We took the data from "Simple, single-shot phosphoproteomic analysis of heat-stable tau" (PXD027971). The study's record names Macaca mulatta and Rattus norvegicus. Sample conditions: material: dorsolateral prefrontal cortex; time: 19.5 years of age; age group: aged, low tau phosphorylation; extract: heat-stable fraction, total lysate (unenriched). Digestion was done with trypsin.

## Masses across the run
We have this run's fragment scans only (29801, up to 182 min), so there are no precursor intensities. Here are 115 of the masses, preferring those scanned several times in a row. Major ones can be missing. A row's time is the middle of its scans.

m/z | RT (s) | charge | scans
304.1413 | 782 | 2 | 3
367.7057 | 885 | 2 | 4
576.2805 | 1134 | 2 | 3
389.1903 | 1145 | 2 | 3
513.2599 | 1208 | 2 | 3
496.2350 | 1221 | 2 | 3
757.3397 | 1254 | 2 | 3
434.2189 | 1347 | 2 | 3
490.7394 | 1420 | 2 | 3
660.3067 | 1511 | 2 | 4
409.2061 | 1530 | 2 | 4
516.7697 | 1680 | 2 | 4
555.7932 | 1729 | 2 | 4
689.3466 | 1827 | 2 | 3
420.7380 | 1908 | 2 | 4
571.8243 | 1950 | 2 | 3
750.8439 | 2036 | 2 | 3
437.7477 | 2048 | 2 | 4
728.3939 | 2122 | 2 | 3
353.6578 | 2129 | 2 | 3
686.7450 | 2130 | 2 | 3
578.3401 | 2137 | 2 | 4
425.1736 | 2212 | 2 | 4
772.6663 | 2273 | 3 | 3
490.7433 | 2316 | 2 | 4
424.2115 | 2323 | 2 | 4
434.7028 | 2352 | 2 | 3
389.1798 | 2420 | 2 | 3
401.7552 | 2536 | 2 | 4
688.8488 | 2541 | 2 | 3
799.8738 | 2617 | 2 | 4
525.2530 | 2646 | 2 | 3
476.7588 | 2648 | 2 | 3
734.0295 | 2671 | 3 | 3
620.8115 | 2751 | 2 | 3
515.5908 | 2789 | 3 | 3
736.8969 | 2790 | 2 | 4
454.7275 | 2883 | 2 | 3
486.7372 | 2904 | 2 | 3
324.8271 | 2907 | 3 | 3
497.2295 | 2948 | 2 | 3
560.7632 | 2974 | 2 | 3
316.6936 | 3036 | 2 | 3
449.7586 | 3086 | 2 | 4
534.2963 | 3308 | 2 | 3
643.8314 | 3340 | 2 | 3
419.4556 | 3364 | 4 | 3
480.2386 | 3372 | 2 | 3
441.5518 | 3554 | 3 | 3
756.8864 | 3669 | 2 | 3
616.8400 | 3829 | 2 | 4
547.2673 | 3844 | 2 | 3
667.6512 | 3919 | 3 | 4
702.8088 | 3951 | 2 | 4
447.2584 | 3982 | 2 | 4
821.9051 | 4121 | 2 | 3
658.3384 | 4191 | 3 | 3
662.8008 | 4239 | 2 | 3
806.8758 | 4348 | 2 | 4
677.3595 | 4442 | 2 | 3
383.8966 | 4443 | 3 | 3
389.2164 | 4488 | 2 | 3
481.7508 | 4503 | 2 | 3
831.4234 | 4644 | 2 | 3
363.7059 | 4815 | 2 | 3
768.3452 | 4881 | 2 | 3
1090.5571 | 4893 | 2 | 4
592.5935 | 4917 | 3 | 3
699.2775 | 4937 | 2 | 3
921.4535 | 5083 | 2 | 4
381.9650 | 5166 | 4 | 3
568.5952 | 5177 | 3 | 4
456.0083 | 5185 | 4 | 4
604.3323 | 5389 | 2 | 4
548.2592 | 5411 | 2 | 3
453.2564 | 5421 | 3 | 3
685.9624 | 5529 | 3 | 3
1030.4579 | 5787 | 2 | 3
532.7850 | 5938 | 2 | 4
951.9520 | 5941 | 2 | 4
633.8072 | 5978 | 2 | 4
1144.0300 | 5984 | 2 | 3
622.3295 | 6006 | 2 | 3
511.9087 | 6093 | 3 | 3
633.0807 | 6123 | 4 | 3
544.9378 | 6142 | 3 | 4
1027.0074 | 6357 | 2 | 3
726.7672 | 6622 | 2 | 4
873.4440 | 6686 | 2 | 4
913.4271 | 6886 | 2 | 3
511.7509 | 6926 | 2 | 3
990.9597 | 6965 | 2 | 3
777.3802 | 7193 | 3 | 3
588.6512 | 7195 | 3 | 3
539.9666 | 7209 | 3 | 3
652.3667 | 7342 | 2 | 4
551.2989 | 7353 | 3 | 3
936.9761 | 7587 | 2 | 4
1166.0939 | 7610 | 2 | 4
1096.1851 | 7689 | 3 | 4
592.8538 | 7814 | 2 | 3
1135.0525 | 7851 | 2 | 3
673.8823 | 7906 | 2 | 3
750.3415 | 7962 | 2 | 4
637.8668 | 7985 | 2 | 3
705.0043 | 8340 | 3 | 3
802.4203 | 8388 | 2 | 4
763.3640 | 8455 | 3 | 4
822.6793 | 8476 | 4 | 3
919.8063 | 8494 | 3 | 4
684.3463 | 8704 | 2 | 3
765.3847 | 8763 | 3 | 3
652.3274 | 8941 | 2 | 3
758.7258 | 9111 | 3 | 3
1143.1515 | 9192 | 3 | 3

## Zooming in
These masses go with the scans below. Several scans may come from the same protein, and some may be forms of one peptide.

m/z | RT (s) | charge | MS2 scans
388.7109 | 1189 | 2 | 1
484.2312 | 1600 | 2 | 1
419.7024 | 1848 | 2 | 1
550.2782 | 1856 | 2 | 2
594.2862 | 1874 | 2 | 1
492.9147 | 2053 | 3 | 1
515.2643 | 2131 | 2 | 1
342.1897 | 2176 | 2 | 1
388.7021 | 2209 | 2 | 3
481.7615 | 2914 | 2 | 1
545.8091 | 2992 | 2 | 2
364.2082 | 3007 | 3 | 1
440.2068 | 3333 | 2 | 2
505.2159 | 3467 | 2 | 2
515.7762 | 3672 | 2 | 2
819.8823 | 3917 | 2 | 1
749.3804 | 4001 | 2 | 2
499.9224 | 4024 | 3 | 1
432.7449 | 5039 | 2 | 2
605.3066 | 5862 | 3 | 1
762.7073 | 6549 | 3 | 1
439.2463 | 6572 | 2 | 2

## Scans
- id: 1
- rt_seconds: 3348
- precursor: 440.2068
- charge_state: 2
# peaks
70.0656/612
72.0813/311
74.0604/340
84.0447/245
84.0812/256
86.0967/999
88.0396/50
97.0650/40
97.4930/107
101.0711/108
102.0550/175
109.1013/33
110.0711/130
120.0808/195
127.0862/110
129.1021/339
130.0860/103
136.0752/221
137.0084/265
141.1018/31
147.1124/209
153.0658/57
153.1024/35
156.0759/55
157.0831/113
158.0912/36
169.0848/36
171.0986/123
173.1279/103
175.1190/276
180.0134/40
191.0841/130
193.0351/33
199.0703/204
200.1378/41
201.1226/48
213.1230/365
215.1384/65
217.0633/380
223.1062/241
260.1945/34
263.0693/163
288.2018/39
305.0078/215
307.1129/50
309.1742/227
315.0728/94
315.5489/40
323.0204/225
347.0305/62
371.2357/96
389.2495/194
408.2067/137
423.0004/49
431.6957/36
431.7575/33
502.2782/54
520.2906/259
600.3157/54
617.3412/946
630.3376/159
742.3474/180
Matches:
1) M(ox)DPMTLR: firm, 99%
From: G protein regulated inducer of neurite outgrowth 1 (GPRIN1, F6Z5B6)
Identified fragments: y1 = 175.1190 | y2 = 288.2018 | y3 = 389.2495 | y4 = 520.2906 | y5 = 617.3412 | y5²⁺ = 309.1742 | b2 = 263.0693 | y1-NH3 = 158.0912 | y3-H2O = 371.2357 | y4-H2O = 502.2782 | y5-NH3 = 600.3157 | b2-CH4SO = 199.0703 | precursor-CH4SO²⁺ = 408.2067 | precursor-NH3²⁺ = 431.6957 | imm. P = 70.0656 | imm. T = 74.0604 | imm. L/I = 86.0967 | imm. D = 88.0396

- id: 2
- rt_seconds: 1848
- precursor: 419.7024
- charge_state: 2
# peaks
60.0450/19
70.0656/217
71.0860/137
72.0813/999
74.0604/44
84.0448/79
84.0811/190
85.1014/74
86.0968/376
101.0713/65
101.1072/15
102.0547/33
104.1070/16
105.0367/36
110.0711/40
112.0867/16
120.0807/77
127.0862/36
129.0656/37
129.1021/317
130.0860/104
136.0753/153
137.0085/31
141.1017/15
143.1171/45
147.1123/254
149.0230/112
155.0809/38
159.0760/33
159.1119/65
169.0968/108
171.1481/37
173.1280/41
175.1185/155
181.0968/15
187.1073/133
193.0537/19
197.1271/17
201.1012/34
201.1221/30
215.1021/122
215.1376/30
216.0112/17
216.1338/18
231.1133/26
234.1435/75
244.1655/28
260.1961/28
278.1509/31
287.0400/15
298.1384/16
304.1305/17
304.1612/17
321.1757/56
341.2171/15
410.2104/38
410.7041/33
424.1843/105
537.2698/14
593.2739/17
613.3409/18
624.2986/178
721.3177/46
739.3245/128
Matches:
1) VDSLCSSK: firm, 99%
From: G protein regulated inducer of neurite outgrowth 1 (GPRIN1, F6Z5B6)
Identified fragments: y1 = 147.1123 | y2 = 234.1435 | y3 = 321.1757 | y4 = 424.1843 | y5 = 537.2698 | y6 = 624.2986 | y7 = 739.3245 | b2 = 215.1021 | y1-H2O = 129.1021 | y1-NH3 = 130.0860 | y2-H2O = 216.1338 | y7-H2O = 721.3177 | a2 = 187.1073 | SL-CO internal = 173.1280 | SL internal = 201.1221 | SLC internal = 304.1305 | imm. S = 60.0450 | imm. V = 72.0813 | imm. K-NH3 = 84.0811 | imm. L/I = 86.0968 | imm. K = 101.1072

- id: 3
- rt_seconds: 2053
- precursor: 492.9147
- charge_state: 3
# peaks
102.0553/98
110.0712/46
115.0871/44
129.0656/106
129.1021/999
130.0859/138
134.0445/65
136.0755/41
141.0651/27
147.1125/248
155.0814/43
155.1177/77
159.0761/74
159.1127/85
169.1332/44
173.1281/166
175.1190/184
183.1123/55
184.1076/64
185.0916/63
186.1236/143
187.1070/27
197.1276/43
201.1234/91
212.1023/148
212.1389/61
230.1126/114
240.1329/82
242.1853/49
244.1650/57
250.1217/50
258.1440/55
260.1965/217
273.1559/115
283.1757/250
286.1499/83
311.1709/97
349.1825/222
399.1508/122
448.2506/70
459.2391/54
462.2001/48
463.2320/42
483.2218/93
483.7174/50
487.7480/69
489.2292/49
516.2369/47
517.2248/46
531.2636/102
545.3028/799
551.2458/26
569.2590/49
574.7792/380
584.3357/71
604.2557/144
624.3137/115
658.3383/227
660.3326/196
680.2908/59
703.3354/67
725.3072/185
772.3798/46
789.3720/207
Matches:
1) AGTVSSGKEDPVSSR: firm, 99%
From: G protein regulated inducer of neurite outgrowth 1 (GPRIN1, F6Z5B6)
Identified fragments: y1 = 175.1190 | y3 = 349.1825 | y4 = 448.2506 | y5 = 545.3028 | y5²⁺ = 273.1559 | y6 = 660.3326 | y7 = 789.3720 | y8²⁺ = 459.2391 | y9²⁺ = 487.7480 | y10²⁺ = 531.2636 | y11²⁺ = 574.7792 | y12²⁺ = 624.3137 | b2 = 129.0656 | b3 = 230.1126 | b3-H2O = 212.1023 | b4-H2O = 311.1709 | GTV-H2O internal = 240.1329 | GTV internal = 258.1440 | imm. E = 102.0553

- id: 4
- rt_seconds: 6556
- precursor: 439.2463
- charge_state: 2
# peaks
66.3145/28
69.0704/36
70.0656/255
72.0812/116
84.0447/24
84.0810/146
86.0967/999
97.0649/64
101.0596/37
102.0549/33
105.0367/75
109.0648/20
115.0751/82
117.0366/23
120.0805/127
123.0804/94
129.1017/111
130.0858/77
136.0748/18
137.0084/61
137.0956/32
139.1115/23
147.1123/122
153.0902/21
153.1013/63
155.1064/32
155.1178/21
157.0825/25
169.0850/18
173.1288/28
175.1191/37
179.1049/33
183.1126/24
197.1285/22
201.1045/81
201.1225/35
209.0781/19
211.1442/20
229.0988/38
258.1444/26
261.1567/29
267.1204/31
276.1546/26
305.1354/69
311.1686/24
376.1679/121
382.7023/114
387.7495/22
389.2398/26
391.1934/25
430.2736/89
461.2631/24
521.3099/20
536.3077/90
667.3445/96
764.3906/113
Matches:
1) IPMFLEK: firm, 99%
From: G protein regulated inducer of neurite outgrowth 1 (GPRIN1, F6Z5B6)
Identified fragments: y1 = 147.1123 | y2 = 276.1546 | y3 = 389.2398 | y4 = 536.3077 | y5 = 667.3445 | y6 = 764.3906 | y6²⁺ = 382.7023 | b2 = 211.1442 | y1-H2O = 129.1017 | y1-NH3 = 130.0858 | y2-H2O = 258.1444 | PM-CO internal = 201.1045 | PM internal = 229.0988 | FL internal = 261.1567 | PMF internal = 376.1679 | imm. P = 70.0656 | imm. E-H2O = 84.0447 | imm. K-NH3 = 84.0810 | imm. L/I = 86.0967 | imm. E = 102.0549 | imm. F = 120.0805

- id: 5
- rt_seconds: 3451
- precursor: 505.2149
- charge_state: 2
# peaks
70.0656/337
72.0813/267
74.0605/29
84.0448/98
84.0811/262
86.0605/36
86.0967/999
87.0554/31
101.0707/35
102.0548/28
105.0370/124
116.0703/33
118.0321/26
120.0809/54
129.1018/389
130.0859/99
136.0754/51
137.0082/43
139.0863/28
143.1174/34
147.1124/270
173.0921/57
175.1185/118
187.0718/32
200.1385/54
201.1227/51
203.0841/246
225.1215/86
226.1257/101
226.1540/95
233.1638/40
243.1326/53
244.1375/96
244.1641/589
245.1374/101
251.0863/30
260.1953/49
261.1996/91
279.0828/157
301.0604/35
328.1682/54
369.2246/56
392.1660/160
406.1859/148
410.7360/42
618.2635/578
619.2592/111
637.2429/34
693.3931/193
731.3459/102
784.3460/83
Matches: unknown

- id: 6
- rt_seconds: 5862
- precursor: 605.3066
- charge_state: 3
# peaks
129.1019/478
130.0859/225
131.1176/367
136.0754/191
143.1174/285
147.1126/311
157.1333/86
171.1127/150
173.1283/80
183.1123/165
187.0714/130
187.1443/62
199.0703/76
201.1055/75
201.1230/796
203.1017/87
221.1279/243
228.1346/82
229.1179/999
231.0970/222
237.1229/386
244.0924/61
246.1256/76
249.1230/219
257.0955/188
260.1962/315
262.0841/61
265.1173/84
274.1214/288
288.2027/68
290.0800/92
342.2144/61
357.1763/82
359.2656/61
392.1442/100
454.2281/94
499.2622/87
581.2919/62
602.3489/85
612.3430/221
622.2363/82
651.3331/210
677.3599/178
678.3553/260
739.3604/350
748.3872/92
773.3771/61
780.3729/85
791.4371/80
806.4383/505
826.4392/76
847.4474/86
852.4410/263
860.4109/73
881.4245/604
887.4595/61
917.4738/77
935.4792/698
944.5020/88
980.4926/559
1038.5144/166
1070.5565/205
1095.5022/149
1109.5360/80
Matches: unidentified
Some peaks fit a peptide that may have been co-isolated: VEVTEFEDIK (2+), giving y1 = 147.1126 | b2 = 229.1179 | y2 = 260.1962 | y5 = 651.3331 | y6 = 780.3729 | y7 = 881.4245 | y8 = 980.4926 | y9 = 1109.5360

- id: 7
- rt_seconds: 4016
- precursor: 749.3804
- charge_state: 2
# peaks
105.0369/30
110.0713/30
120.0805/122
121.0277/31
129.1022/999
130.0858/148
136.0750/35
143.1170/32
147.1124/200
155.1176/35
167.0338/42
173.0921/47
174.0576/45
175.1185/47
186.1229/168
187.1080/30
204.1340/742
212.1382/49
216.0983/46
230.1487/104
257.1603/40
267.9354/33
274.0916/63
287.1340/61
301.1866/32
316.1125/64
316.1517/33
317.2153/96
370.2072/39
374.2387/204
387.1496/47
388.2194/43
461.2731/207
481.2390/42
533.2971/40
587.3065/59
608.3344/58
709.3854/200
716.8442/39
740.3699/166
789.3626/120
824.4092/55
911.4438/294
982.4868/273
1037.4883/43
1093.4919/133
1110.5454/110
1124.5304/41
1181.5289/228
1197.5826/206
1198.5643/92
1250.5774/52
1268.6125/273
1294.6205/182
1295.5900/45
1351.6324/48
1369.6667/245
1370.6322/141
Matches:
1) KTASQASDTFSGIGK: firm, 99%
From: Adipose specific 2 (C10orf116, F7H4Y0)
Identified fragments: y1 = 147.1124 | y2 = 204.1340 | y3 = 317.2153 | y4 = 374.2387 | y5 = 461.2731 | y6 = 608.3344 | y7 = 709.3854 | y8 = 824.4092 | y9 = 911.4438 | y10 = 982.4868 | y11 = 1110.5454 | y12 = 1197.5826 | y13 = 1268.6125 | y14 = 1369.6667 | b2 = 230.1487 | b3 = 301.1866 | b4 = 388.2194 | b6 = 587.3065 | b8 = 789.3626 | b10 = 1037.4883 | b11 = 1124.5304 | b12 = 1181.5289 | b13 = 1294.6205 | b14 = 1351.6324 | y1-H2O = 129.1022 | y1-NH3 = 130.0858 | y2-H2O = 186.1229 | y2-NH3 = 187.1080 | y13-H2O = 1250.5774 | b2-H2O = 212.1382 | b4-H2O = 370.2072 | precursor-H2O²⁺ = 740.3699 | TA internal = 173.0921 | SQ internal = 216.0983 | ASQ internal = 287.1340 | imm. F = 120.0805

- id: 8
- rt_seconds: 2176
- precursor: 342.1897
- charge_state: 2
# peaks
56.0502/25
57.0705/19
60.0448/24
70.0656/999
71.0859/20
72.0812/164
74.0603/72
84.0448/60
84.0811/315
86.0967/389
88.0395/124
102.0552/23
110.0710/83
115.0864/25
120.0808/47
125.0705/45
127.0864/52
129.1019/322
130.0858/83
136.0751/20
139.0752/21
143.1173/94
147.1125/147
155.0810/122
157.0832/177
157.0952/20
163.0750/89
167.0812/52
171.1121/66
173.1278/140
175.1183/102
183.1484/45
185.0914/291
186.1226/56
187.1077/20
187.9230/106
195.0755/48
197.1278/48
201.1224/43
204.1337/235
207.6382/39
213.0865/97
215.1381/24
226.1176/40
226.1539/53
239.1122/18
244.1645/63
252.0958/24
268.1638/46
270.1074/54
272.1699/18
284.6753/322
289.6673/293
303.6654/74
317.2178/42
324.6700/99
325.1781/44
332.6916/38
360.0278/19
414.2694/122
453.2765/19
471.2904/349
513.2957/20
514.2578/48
Matches:
1) DPGPLGK: firm, 99%
From: a variant or close relative of G protein regulated inducer of neurite outgrowth 1 (GPRIN1, F6Z5B6)
Identified fragments: y1 = 147.1125 | y2 = 204.1337 | y3 = 317.2178 | y4 = 414.2694 | y4²⁺ = 207.6382 | y5 = 471.2904 | y6²⁺ = 284.6753 | b2 = 213.0865 | b3 = 270.1074 | y1-H2O = 129.1019 | y1-NH3 = 130.0858 | y2-H2O = 186.1226 | y2-NH3 = 187.1077 | b2-H2O = 195.0755 | b3-H2O = 252.0958 | a1 = 88.0395 | a2 = 185.0914 | PG-CO internal = 127.0864 | LG-CO internal = 143.1173 | PG internal = 155.0810 | LG internal = 171.1121 | GPL internal = 268.1638 | imm. P = 70.0656 | imm. K-NH3 = 84.0811 | imm. L/I = 86.0967

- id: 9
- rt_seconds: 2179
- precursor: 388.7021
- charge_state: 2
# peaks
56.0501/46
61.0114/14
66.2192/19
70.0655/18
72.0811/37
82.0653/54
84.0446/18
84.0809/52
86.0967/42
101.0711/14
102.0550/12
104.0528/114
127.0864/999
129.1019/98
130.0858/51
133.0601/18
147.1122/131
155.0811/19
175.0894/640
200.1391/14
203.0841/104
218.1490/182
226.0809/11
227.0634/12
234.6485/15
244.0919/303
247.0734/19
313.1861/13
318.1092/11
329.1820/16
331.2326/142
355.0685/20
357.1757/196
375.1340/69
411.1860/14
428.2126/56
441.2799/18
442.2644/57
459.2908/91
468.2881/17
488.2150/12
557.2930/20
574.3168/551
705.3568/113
Matches:
1) AMDQLAK: firm, 99%
From: Adipose specific 2 (C10orf116, F7H4Y0)
Identified fragments: y1 = 147.1122 | y2 = 218.1490 | y3 = 331.2326 | y4 = 459.2908 | y5 = 574.3168 | y6 = 705.3568 | b2 = 203.0841 | b3 = 318.1092 | y1-H2O = 129.1019 | y1-NH3 = 130.0858 | y2-H2O = 200.1391 | y4-H2O = 441.2799 | y4-NH3 = 442.2644 | y5-NH3 = 557.2930 | a2 = 175.0894 | DQ internal = 244.0919 | MD internal = 247.0734 | QLA internal = 313.1861 | DQL internal = 357.1757 | MDQ internal = 375.1340 | DQLA internal = 428.2126 | MDQL internal = 488.2150 | imm. Q-NH3 = 84.0446 | imm. K-NH3 = 84.0809 | imm. L/I = 86.0967 | imm. Q = 101.0711 | imm. M = 104.0528

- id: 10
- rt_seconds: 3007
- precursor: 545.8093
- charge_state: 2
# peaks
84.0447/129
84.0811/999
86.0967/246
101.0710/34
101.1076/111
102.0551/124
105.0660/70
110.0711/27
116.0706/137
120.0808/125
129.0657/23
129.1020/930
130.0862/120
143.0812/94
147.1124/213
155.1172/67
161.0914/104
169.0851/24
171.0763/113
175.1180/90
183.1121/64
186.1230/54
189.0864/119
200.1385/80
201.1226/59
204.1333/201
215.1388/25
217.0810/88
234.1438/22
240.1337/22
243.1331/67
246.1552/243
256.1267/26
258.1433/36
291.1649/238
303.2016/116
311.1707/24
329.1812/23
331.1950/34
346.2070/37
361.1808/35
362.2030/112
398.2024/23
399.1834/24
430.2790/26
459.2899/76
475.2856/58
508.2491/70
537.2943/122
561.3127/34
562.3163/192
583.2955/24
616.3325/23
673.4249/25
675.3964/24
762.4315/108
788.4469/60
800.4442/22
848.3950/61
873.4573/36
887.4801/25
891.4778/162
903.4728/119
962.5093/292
Matches:
1) KAESISLASGK: firm, 99%
From: a variant or close relative of G protein regulated inducer of neurite outgrowth 1 (GPRIN1, F6Z5B6)
Identified fragments: y1 = 147.1124 | y2 = 204.1333 | y3 = 291.1649 | y4 = 362.2030 | y5 = 475.2856 | y6 = 562.3163 | y7 = 675.3964 | y8 = 762.4315 | y9 = 891.4778 | y10 = 962.5093 | b2 = 200.1385 | b3 = 329.1812 | b6 = 616.3325 | b8 = 800.4442 | b9 = 887.4801 | y1-H2O = 129.1020 | y1-NH3 = 130.0862 | y2-H2O = 186.1230 | y9-H2O = 873.4573 | b2-NH3 = 183.1121 | b3-H2O = 311.1707 | b4-H2O = 398.2024 | b4-NH3 = 399.1834 | a1 = 101.1076 | precursor-NH3²⁺ = 537.2943 | imm. E-H2O = 84.0447 | imm. K-NH3 = 84.0811 | imm. L/I = 86.0967 | imm. E = 102.0551

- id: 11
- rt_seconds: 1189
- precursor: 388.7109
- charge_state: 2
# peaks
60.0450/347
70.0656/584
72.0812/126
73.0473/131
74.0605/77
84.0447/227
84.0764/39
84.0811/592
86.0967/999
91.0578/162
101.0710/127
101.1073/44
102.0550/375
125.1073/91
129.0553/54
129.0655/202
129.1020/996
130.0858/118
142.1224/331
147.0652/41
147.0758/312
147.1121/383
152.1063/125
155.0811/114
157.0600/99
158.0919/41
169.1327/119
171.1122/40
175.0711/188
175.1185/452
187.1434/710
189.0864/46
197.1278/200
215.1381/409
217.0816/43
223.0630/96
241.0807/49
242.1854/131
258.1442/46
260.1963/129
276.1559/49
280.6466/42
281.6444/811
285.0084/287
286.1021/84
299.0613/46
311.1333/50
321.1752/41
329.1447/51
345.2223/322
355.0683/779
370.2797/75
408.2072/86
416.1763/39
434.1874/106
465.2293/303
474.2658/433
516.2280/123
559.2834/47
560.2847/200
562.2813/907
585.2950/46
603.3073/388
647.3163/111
Matches:
1) LTPGSSSK: firm, 98%
From: G protein regulated inducer of neurite outgrowth 1 (GPRIN1, F6Z5B6)
Identified fragments: y1 = 147.1121 | y3 = 321.1752 | y4 = 408.2072 | y5 = 465.2293 | y6 = 562.2813 | y6²⁺ = 281.6444 | b2 = 215.1381 | y1-H2O = 129.1020 | y1-NH3 = 130.0858 | b2-H2O = 197.1278 | a2 = 187.1434 | PGSS internal = 329.1447 | PGSSS internal = 416.1763 | imm. S = 60.0450 | imm. P = 70.0656 | imm. T = 74.0605 | imm. K-NH3 = 84.0811 | imm. L/I = 86.0967 | imm. K = 101.1073

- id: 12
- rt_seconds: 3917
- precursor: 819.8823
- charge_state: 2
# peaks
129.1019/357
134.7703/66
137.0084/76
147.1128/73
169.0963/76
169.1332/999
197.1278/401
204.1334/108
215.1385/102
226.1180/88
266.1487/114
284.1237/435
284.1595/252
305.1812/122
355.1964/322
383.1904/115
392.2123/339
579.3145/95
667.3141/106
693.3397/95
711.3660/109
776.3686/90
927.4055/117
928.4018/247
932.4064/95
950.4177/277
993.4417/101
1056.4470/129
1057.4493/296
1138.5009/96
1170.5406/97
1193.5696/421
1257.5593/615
Matches:
1) ADPVSLESM(ox)DSVSTGK: firm, 98%
From: G protein regulated inducer of neurite outgrowth 1 (GPRIN1, F6Z5B6)
Identified fragments: y1 = 147.1128 | y2 = 204.1334 | y3 = 305.1812 | y4 = 392.2123 | y7 = 693.3397 | y9 = 927.4055 | y10 = 1056.4470 | b3 = 284.1237 | b4 = 383.1904 | y1-H2O = 129.1019 | b9-H2O = 928.4018 | a4 = 355.1964 | PVS-H2O internal = 266.1487 | PVS internal = 284.1595

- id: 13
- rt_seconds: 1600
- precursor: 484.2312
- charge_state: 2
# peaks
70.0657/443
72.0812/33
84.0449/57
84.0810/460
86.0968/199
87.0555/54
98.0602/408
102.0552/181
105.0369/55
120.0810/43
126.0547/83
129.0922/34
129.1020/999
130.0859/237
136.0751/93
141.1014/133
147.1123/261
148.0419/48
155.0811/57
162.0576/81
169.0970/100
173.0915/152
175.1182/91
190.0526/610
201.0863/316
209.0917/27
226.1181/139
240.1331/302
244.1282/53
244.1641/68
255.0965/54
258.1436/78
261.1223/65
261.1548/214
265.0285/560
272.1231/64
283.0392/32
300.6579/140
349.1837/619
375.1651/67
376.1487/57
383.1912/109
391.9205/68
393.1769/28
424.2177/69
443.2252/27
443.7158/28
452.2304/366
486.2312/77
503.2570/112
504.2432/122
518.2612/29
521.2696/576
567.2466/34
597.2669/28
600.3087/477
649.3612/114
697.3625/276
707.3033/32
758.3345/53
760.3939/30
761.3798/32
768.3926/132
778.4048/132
Matches:
1) (ac)-M(ox)EKPYNK: firm, 99%
From: Transcription elongation factor A protein-like 3 (TCEAL3, H9FQJ4)
Identified fragments: y1 = 147.1123 | y2 = 261.1548 | y3 = 424.2177 | y4 = 521.2696 | y5 = 649.3612 | y6 = 778.4048 | b1 = 190.0526 | b5 = 707.3033 | y1-H2O = 129.1020 | y1-NH3 = 130.0859 | y2-NH3 = 244.1282 | y4-H2O = 503.2570 | y4-NH3 = 504.2432 | y6-H2O = 760.3939 | y6-NH3 = 761.3798 | b2-CH4SO = 255.0965 | b3-CH4SO = 383.1912 | a1 = 162.0576 | precursor-CH4SO²⁺ = 452.2304 | PYN internal = 375.1651 | EKPY internal = 518.2612 | imm. P = 70.0657 | imm. E-H2O = 84.0449 | imm. K-NH3 = 84.0810 | imm. N = 87.0555 | imm. E = 102.0552 | imm. Y = 136.0751

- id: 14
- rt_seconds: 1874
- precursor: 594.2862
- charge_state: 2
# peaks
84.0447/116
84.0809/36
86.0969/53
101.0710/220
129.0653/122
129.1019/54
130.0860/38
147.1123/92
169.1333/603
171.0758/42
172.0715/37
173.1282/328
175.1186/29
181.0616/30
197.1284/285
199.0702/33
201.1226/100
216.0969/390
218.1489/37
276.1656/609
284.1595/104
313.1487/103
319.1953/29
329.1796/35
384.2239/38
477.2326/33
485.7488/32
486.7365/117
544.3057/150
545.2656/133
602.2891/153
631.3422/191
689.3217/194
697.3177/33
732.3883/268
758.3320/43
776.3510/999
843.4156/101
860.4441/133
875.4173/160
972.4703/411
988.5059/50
Matches:
1) TNPVSSGPGDTR: firm, 99%
From: G protein regulated inducer of neurite outgrowth 1 (GPRIN1, F6Z5B6)
Identified fragments: y1 = 175.1186 | y2 = 276.1656 | y5 = 545.2656 | y6 = 602.2891 | y7 = 689.3217 | y8 = 776.3510 | y9 = 875.4173 | y10 = 972.4703 | y10²⁺ = 486.7365 | b2 = 216.0969 | b3 = 313.1487 | b2-NH3 = 199.0702 | PV-CO internal = 169.1333 | PV internal = 197.1284 | PVS internal = 284.1595
Likely also present: SLQQTSGPATAK (2+), giving y1 = 147.1123 | b2 = 201.1226 | y2 = 218.1489 | y3 = 319.1953 | b3 = 329.1796 | y6 = 544.3057 | y7 = 631.3422 | y8 = 732.3883 | y9 = 860.4441 | y10 = 988.5059

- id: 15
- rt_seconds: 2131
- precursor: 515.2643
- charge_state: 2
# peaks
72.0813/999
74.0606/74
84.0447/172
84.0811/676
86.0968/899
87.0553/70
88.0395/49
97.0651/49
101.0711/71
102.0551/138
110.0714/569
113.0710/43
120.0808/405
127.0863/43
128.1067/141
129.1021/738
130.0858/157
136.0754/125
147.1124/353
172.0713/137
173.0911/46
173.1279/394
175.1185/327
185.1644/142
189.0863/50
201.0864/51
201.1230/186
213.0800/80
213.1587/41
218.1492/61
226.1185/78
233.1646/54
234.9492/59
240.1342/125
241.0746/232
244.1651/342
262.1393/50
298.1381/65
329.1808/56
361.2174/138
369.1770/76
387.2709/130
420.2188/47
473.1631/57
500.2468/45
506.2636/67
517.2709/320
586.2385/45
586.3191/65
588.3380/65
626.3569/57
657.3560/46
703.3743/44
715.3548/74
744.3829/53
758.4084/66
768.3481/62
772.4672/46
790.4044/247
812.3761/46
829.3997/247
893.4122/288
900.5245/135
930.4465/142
Matches:
1) VTNEDNLPK: firm, 99%
From: Cortactin-binding protein 2 (CTTNBP2, A0A1D5RIS6)
Identified fragments: y1 = 147.1124 | y2 = 244.1651 | y5 = 586.3191 | y6 = 715.3548 | y7 = 829.3997 | y8 = 930.4465 | b2 = 201.1230 | y1-H2O = 129.1021 | y1-NH3 = 130.0858 | y7-NH3 = 812.3761 | b3-NH3 = 298.1381 | b7-H2O = 768.3481 | a2 = 173.1279 | precursor-H2O²⁺ = 506.2636 | NEDN internal = 473.1631 | imm. V = 72.0813 | imm. T = 74.0606 | imm. E-H2O = 84.0447 | imm. K-NH3 = 84.0811 | imm. L/I = 86.0968 | imm. N = 87.0553 | imm. D = 88.0395 | imm. E = 102.0551

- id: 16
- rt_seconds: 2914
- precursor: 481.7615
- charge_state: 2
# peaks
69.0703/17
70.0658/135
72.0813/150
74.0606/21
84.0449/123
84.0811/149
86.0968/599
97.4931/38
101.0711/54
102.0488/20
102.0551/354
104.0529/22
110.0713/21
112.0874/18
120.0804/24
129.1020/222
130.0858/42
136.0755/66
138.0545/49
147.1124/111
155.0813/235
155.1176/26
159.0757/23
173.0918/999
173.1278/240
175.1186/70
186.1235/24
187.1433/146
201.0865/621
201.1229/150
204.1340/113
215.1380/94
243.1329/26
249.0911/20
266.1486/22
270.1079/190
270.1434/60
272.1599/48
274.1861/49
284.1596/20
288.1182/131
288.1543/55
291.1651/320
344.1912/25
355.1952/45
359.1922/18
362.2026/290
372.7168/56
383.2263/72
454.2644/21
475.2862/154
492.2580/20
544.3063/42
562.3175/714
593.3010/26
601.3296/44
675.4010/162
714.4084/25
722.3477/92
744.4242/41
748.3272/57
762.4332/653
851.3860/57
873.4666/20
Against scan 10, this peptide measures about 128.10 Da lighter. The peaks in common include scan 10's y1, y2, y3, y4, y5, y6, y7 and y8. Shifted by that mass: that scan's b3 to 201.0865 (b2 here).
Matches:
1) AESISLASGK: firm, 99%
From: a variant or close relative of G protein regulated inducer of neurite outgrowth 1 (GPRIN1, F6Z5B6)
Identified fragments: y1 = 147.1124 | y2 = 204.1340 | y3 = 291.1651 | y4 = 362.2026 | y5 = 475.2862 | y6 = 562.3175 | y7 = 675.4010 | y8 = 762.4332 | b2 = 201.0865 | b3 = 288.1182 | y1-H2O = 129.1020 | y1-NH3 = 130.0858 | y2-H2O = 186.1235 | y4-H2O = 344.1912 | y6-H2O = 544.3063 | y8-H2O = 744.4242 | y8-H2O²⁺ = 372.7168 | y9-H2O = 873.4666 | b3-H2O = 270.1079 | a2 = 173.0918 | AS internal = 159.0757 | SI-CO internal = 173.1278 | SI internal = 201.1229 | SIS-H2O internal = 270.1434 | SLA internal = 272.1599 | SIS internal = 288.1543 | SLAS internal = 359.1922 | imm. E-H2O = 84.0449 | imm. K-NH3 = 84.0811 | imm. L/I = 86.0968 | imm. E = 102.0551

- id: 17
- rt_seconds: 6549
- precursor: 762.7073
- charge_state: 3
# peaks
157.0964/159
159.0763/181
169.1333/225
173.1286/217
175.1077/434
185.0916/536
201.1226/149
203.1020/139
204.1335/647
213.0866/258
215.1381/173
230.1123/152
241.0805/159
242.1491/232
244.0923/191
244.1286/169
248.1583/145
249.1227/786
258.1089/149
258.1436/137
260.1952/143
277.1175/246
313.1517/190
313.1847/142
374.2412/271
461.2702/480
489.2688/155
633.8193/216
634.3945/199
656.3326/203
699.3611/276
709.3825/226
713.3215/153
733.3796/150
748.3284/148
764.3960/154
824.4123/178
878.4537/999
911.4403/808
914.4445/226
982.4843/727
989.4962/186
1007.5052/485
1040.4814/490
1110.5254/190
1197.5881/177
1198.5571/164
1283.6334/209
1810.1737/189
Relative to scan 7, this peptide measures about 788.35 Da heavier. The peaks in common include that scan's y4, y5, y7, y8, y9, y10, y11 and y12.
Matches:
1) TTQETIDKTASQASDTFSGIGK: good, 90%
From: Adipose specific 2 (C10orf116, F7H4Y0)
Identified fragments: y2 = 204.1335 | y4 = 374.2412 | y5 = 461.2702 | y7 = 709.3825 | y8 = 824.4123 | y9 = 911.4403 | y10 = 982.4843 | y11 = 1110.5254 | y12 = 1197.5881 | b2 = 203.1020 | b2-H2O = 185.0916 | b3-H2O = 313.1517 | b6-H2O = 656.3326 | a2 = 175.1077 | SGI internal = 258.1436

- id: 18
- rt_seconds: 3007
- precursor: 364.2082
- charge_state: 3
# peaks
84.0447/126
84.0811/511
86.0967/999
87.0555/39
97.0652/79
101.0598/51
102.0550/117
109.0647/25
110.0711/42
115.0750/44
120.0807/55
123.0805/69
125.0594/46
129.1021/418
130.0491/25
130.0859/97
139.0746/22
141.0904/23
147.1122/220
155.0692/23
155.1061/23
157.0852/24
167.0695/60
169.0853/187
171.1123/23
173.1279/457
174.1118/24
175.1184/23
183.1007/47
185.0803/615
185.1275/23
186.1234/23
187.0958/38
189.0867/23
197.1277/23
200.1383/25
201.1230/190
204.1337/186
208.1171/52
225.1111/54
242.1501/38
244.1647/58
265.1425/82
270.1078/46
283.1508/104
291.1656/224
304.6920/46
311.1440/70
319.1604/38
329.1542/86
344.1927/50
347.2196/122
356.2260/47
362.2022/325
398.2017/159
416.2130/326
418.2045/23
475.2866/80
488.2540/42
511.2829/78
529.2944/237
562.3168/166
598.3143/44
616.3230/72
The same neutral mass as scan 10, at another charge and at about the same time. Recurring here: scan 10's b2, b6, y1, y2, y3, y4, y5 and y6.
Matches:
1) KAESISLASGK: firm, 99%
From: a variant or close relative of G protein regulated inducer of neurite outgrowth 1 (GPRIN1, F6Z5B6)
Identified fragments: y1 = 147.1122 | y2 = 204.1337 | y3 = 291.1656 | y4 = 362.2022 | y5 = 475.2866 | y6 = 562.3168 | b2 = 200.1383 | b4 = 416.2130 | b5 = 529.2944 | b6 = 616.3230 | y1-H2O = 129.1021 | y1-NH3 = 130.0859 | y2-H2O = 186.1234 | y4-H2O = 344.1927 | b4-H2O = 398.2017 | b5-H2O = 511.2829 | b6-H2O = 598.3143 | SI-CO internal = 173.1279 | LA internal = 185.1275 | SI internal = 201.1230 | imm. E-H2O = 84.0447 | imm. K-NH3 = 84.0811 | imm. L/I = 86.0967 | imm. E = 102.0550

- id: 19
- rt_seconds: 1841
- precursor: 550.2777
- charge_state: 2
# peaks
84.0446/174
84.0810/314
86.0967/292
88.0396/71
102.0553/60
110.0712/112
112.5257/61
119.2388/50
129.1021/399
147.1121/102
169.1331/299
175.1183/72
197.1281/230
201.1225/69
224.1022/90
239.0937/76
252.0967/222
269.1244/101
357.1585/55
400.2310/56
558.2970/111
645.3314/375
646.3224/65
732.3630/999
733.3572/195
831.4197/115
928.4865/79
Matches:
1) NGPVSSGTGAPR: firm, 99%
From: G protein regulated inducer of neurite outgrowth 1 (GPRIN1, F6Z5B6)
Identified fragments: y1 = 175.1183 | y4 = 400.2310 | y6 = 558.2970 | y7 = 645.3314 | y8 = 732.3630 | y9 = 831.4197 | y10 = 928.4865 | b3 = 269.1244 | b3-NH3 = 252.0967 | PV-CO internal = 169.1331 | PV internal = 197.1281

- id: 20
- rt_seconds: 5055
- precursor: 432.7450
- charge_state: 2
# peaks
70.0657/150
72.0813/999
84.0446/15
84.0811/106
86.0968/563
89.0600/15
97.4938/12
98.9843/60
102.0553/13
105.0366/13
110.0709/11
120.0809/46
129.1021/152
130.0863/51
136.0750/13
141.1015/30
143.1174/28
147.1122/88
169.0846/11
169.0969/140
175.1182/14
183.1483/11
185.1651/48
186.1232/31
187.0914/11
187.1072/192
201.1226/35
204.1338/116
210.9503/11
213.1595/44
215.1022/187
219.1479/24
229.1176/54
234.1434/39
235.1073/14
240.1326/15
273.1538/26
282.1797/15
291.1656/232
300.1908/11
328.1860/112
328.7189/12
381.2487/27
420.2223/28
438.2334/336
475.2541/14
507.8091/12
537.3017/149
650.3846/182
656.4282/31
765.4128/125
Matches:
1) VDLVFSGK: firm, 99%
From: a variant or close relative of G protein regulated inducer of neurite outgrowth 1 (GPRIN1, F6Z5B6)
Identified fragments: y1 = 147.1122 | y2 = 204.1338 | y3 = 291.1656 | y4 = 438.2334 | y5 = 537.3017 | y6 = 650.3846 | y7 = 765.4128 | b2 = 215.1022 | b3 = 328.1860 | y1-H2O = 129.1021 | y1-NH3 = 130.0863 | y2-H2O = 186.1232 | y3-H2O = 273.1538 | y4-H2O = 420.2223 | a2 = 187.1072 | a3 = 300.1908 | LV-CO internal = 185.1651 | DL-CO internal = 201.1226 | LV internal = 213.1595 | DL internal = 229.1176 | FS internal = 235.1073 | DLVF internal = 475.2541 | imm. V = 72.0813 | imm. K-NH3 = 84.0811 | imm. L/I = 86.0968 | imm. F = 120.0809

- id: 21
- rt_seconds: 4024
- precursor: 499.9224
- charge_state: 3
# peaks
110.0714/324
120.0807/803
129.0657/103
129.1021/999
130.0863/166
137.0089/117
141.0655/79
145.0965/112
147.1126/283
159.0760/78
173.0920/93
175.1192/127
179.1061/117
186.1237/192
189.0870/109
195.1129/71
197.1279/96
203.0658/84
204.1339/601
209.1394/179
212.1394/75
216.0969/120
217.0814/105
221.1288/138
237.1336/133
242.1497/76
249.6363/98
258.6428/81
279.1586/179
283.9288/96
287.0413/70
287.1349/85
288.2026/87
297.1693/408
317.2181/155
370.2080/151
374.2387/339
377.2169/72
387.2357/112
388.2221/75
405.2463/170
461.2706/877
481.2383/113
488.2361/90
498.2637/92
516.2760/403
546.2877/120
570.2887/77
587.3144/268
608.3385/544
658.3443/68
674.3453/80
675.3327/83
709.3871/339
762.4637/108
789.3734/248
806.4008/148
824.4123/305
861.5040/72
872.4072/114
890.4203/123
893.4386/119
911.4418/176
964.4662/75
The same neutral mass as scan 7, at another charge and at about the same time. Recurring here: that scan's y2, y3, y4, y5, y6, y7, y8 and y9.
Matches:
1) KTASQASDTFSGIGK: firm, 99%
From: Adipose specific 2 (C10orf116, F7H4Y0)
Identified fragments: y1 = 147.1126 | y2 = 204.1339 | y3 = 317.2181 | y4 = 374.2387 | y5 = 461.2706 | y6 = 608.3385 | y7 = 709.3871 | y8 = 824.4123 | y9 = 911.4418 | b4 = 388.2221 | b5 = 516.2760 | b5²⁺ = 258.6428 | b6 = 587.3144 | b7 = 674.3453 | b8 = 789.3734 | b9 = 890.4203 | y1-H2O = 129.1021 | y1-NH3 = 130.0863 | y2-H2O = 186.1237 | y8-H2O = 806.4008 | y9-H2O = 893.4386 | y10-H2O = 964.4662 | b2-H2O = 212.1394 | b4-H2O = 370.2080 | b5-H2O = 498.2637 | b5-H2O²⁺ = 249.6363 | b6-NH3 = 570.2887 | b9-H2O = 872.4072 | AS-H2O internal = 141.0655 | TA-CO internal = 145.0965 | AS internal = 159.0760 | TA internal = 173.0920 | DT-CO internal = 189.0870 | SD internal = 203.0658 | SQ internal = 216.0969 | DT internal = 217.0814 | ASQ internal = 287.1349 | imm. F = 120.0807

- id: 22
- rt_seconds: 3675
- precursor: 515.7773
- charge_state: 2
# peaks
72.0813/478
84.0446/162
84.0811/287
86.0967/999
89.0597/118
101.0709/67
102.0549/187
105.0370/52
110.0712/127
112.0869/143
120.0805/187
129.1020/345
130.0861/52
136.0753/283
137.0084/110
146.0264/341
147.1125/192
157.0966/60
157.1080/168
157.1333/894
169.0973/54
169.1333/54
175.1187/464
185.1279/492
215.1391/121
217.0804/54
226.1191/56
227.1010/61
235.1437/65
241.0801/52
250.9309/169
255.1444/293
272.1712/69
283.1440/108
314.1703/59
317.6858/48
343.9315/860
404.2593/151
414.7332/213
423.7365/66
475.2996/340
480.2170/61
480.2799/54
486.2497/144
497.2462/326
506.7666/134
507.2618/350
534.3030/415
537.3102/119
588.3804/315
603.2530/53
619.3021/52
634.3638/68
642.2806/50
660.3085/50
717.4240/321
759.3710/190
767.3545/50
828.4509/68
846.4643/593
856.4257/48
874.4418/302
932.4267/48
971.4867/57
Matches:
1) RPAGDYVPR: firm, 99%
From: a variant or close relative of Transcription elongation factor A protein-like 3 (TCEAL3, H9FQJ4)
Identified fragments: y1 = 175.1187 | y2 = 272.1712 | y4 = 534.3030 | y8 = 874.4418 | b5 = 497.2462 | b6 = 660.3085 | b7 = 759.3710 | b8 = 856.4257 | y1-H2O = 157.1080 | y2-NH3 = 255.1444 | b5-NH3 = 480.2170 | precursor-H2O²⁺ = 506.7666 | precursor-NH3²⁺ = 507.2618 | PAG internal = 226.1191 | imm. V = 72.0813 | imm. R-NH3 = 112.0869 | imm. Y = 136.0753
Likely also present: ALEELATKR (2+), giving b2 = 185.1279 | b3 = 314.1703 | y3 = 404.2593 | y4 = 475.2996 | y5 = 588.3804 | y6 = 717.4240 | y7 = 846.4643

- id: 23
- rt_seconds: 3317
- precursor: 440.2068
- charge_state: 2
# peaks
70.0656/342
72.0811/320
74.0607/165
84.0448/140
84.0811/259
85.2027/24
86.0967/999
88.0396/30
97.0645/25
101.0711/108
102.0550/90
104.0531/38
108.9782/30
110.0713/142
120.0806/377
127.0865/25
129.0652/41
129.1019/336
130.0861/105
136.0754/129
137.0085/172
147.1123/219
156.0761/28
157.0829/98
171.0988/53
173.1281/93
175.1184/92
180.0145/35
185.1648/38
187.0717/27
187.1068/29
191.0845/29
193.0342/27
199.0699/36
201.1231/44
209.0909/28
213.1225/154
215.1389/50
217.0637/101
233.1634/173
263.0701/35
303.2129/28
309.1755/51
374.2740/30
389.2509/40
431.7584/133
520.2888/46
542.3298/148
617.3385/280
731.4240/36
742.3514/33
Same precursor as scan 1. The peaks in common include scan 1's b2, y1, y3, y4, y5 and y5²⁺.
Matches:
1) M(ox)DPMTLR: good, 90%
From: G protein regulated inducer of neurite outgrowth 1 (GPRIN1, F6Z5B6)
Identified fragments: y1 = 175.1184 | y3 = 389.2509 | y4 = 520.2888 | y5 = 617.3385 | y5²⁺ = 309.1755 | b2 = 263.0701 | b2-CH4SO = 199.0699 | imm. P = 70.0656 | imm. T = 74.0607 | imm. L/I = 86.0967 | imm. D = 88.0396 | imm. M = 104.0531

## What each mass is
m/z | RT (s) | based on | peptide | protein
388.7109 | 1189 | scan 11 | LTPGSSSK | GPRIN1
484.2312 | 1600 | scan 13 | (ac)-M(ox)EKPYNK | TCEAL3
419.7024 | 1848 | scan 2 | VDSLCSSK | GPRIN1
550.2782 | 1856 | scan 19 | NGPVSSGTGAPR | GPRIN1
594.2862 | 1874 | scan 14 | TNPVSSGPGDTR | GPRIN1
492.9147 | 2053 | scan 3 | AGTVSSGKEDPVSSR | GPRIN1
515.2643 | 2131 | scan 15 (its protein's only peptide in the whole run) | VTNEDNLPK | CTTNBP2 (rests on one peptide)
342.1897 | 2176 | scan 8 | DPGPLGK | a variant or close relative of GPRIN1
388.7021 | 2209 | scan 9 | AMDQLAK | C10orf116
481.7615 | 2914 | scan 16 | AESISLASGK | a variant or close relative of GPRIN1
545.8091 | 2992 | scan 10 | KAESISLASGK | a variant or close relative of GPRIN1
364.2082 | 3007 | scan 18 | KAESISLASGK | a variant or close relative of GPRIN1
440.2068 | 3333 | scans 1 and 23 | M(ox)DPMTLR | GPRIN1
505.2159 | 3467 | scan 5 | unlabelled | -
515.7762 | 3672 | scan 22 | RPAGDYVPR | a variant or close relative of TCEAL3
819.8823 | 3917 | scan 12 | ADPVSLESM(ox)DSVSTGK | GPRIN1
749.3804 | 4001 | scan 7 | KTASQASDTFSGIGK | C10orf116
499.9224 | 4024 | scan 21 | KTASQASDTFSGIGK | C10orf116
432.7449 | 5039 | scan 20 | VDLVFSGK | a variant or close relative of GPRIN1
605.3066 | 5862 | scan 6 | unlabelled | -
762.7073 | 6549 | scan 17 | TTQETIDKTASQASDTFSGIGK | C10orf116
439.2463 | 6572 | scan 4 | IPMFLEK | GPRIN1

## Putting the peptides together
- Scans 1, 2, 3, 4, 8, 10, 11, 12, 14, 16, 18, 19, 20 and 23: 12 peptides of G protein regulated inducer of neurite outgrowth 1 (GPRIN1, F6Z5B6) or of its close relatives.
- Scans 7, 9, 17 and 21: 3 peptides of Adipose specific 2 (C10orf116, F7H4Y0). These scans cover residues 42-70 of its 76 residues.
- Scans 13 and 22: 2 peptides of Transcription elongation factor A protein-like 3 (TCEAL3, H9FQJ4) or of its close relatives.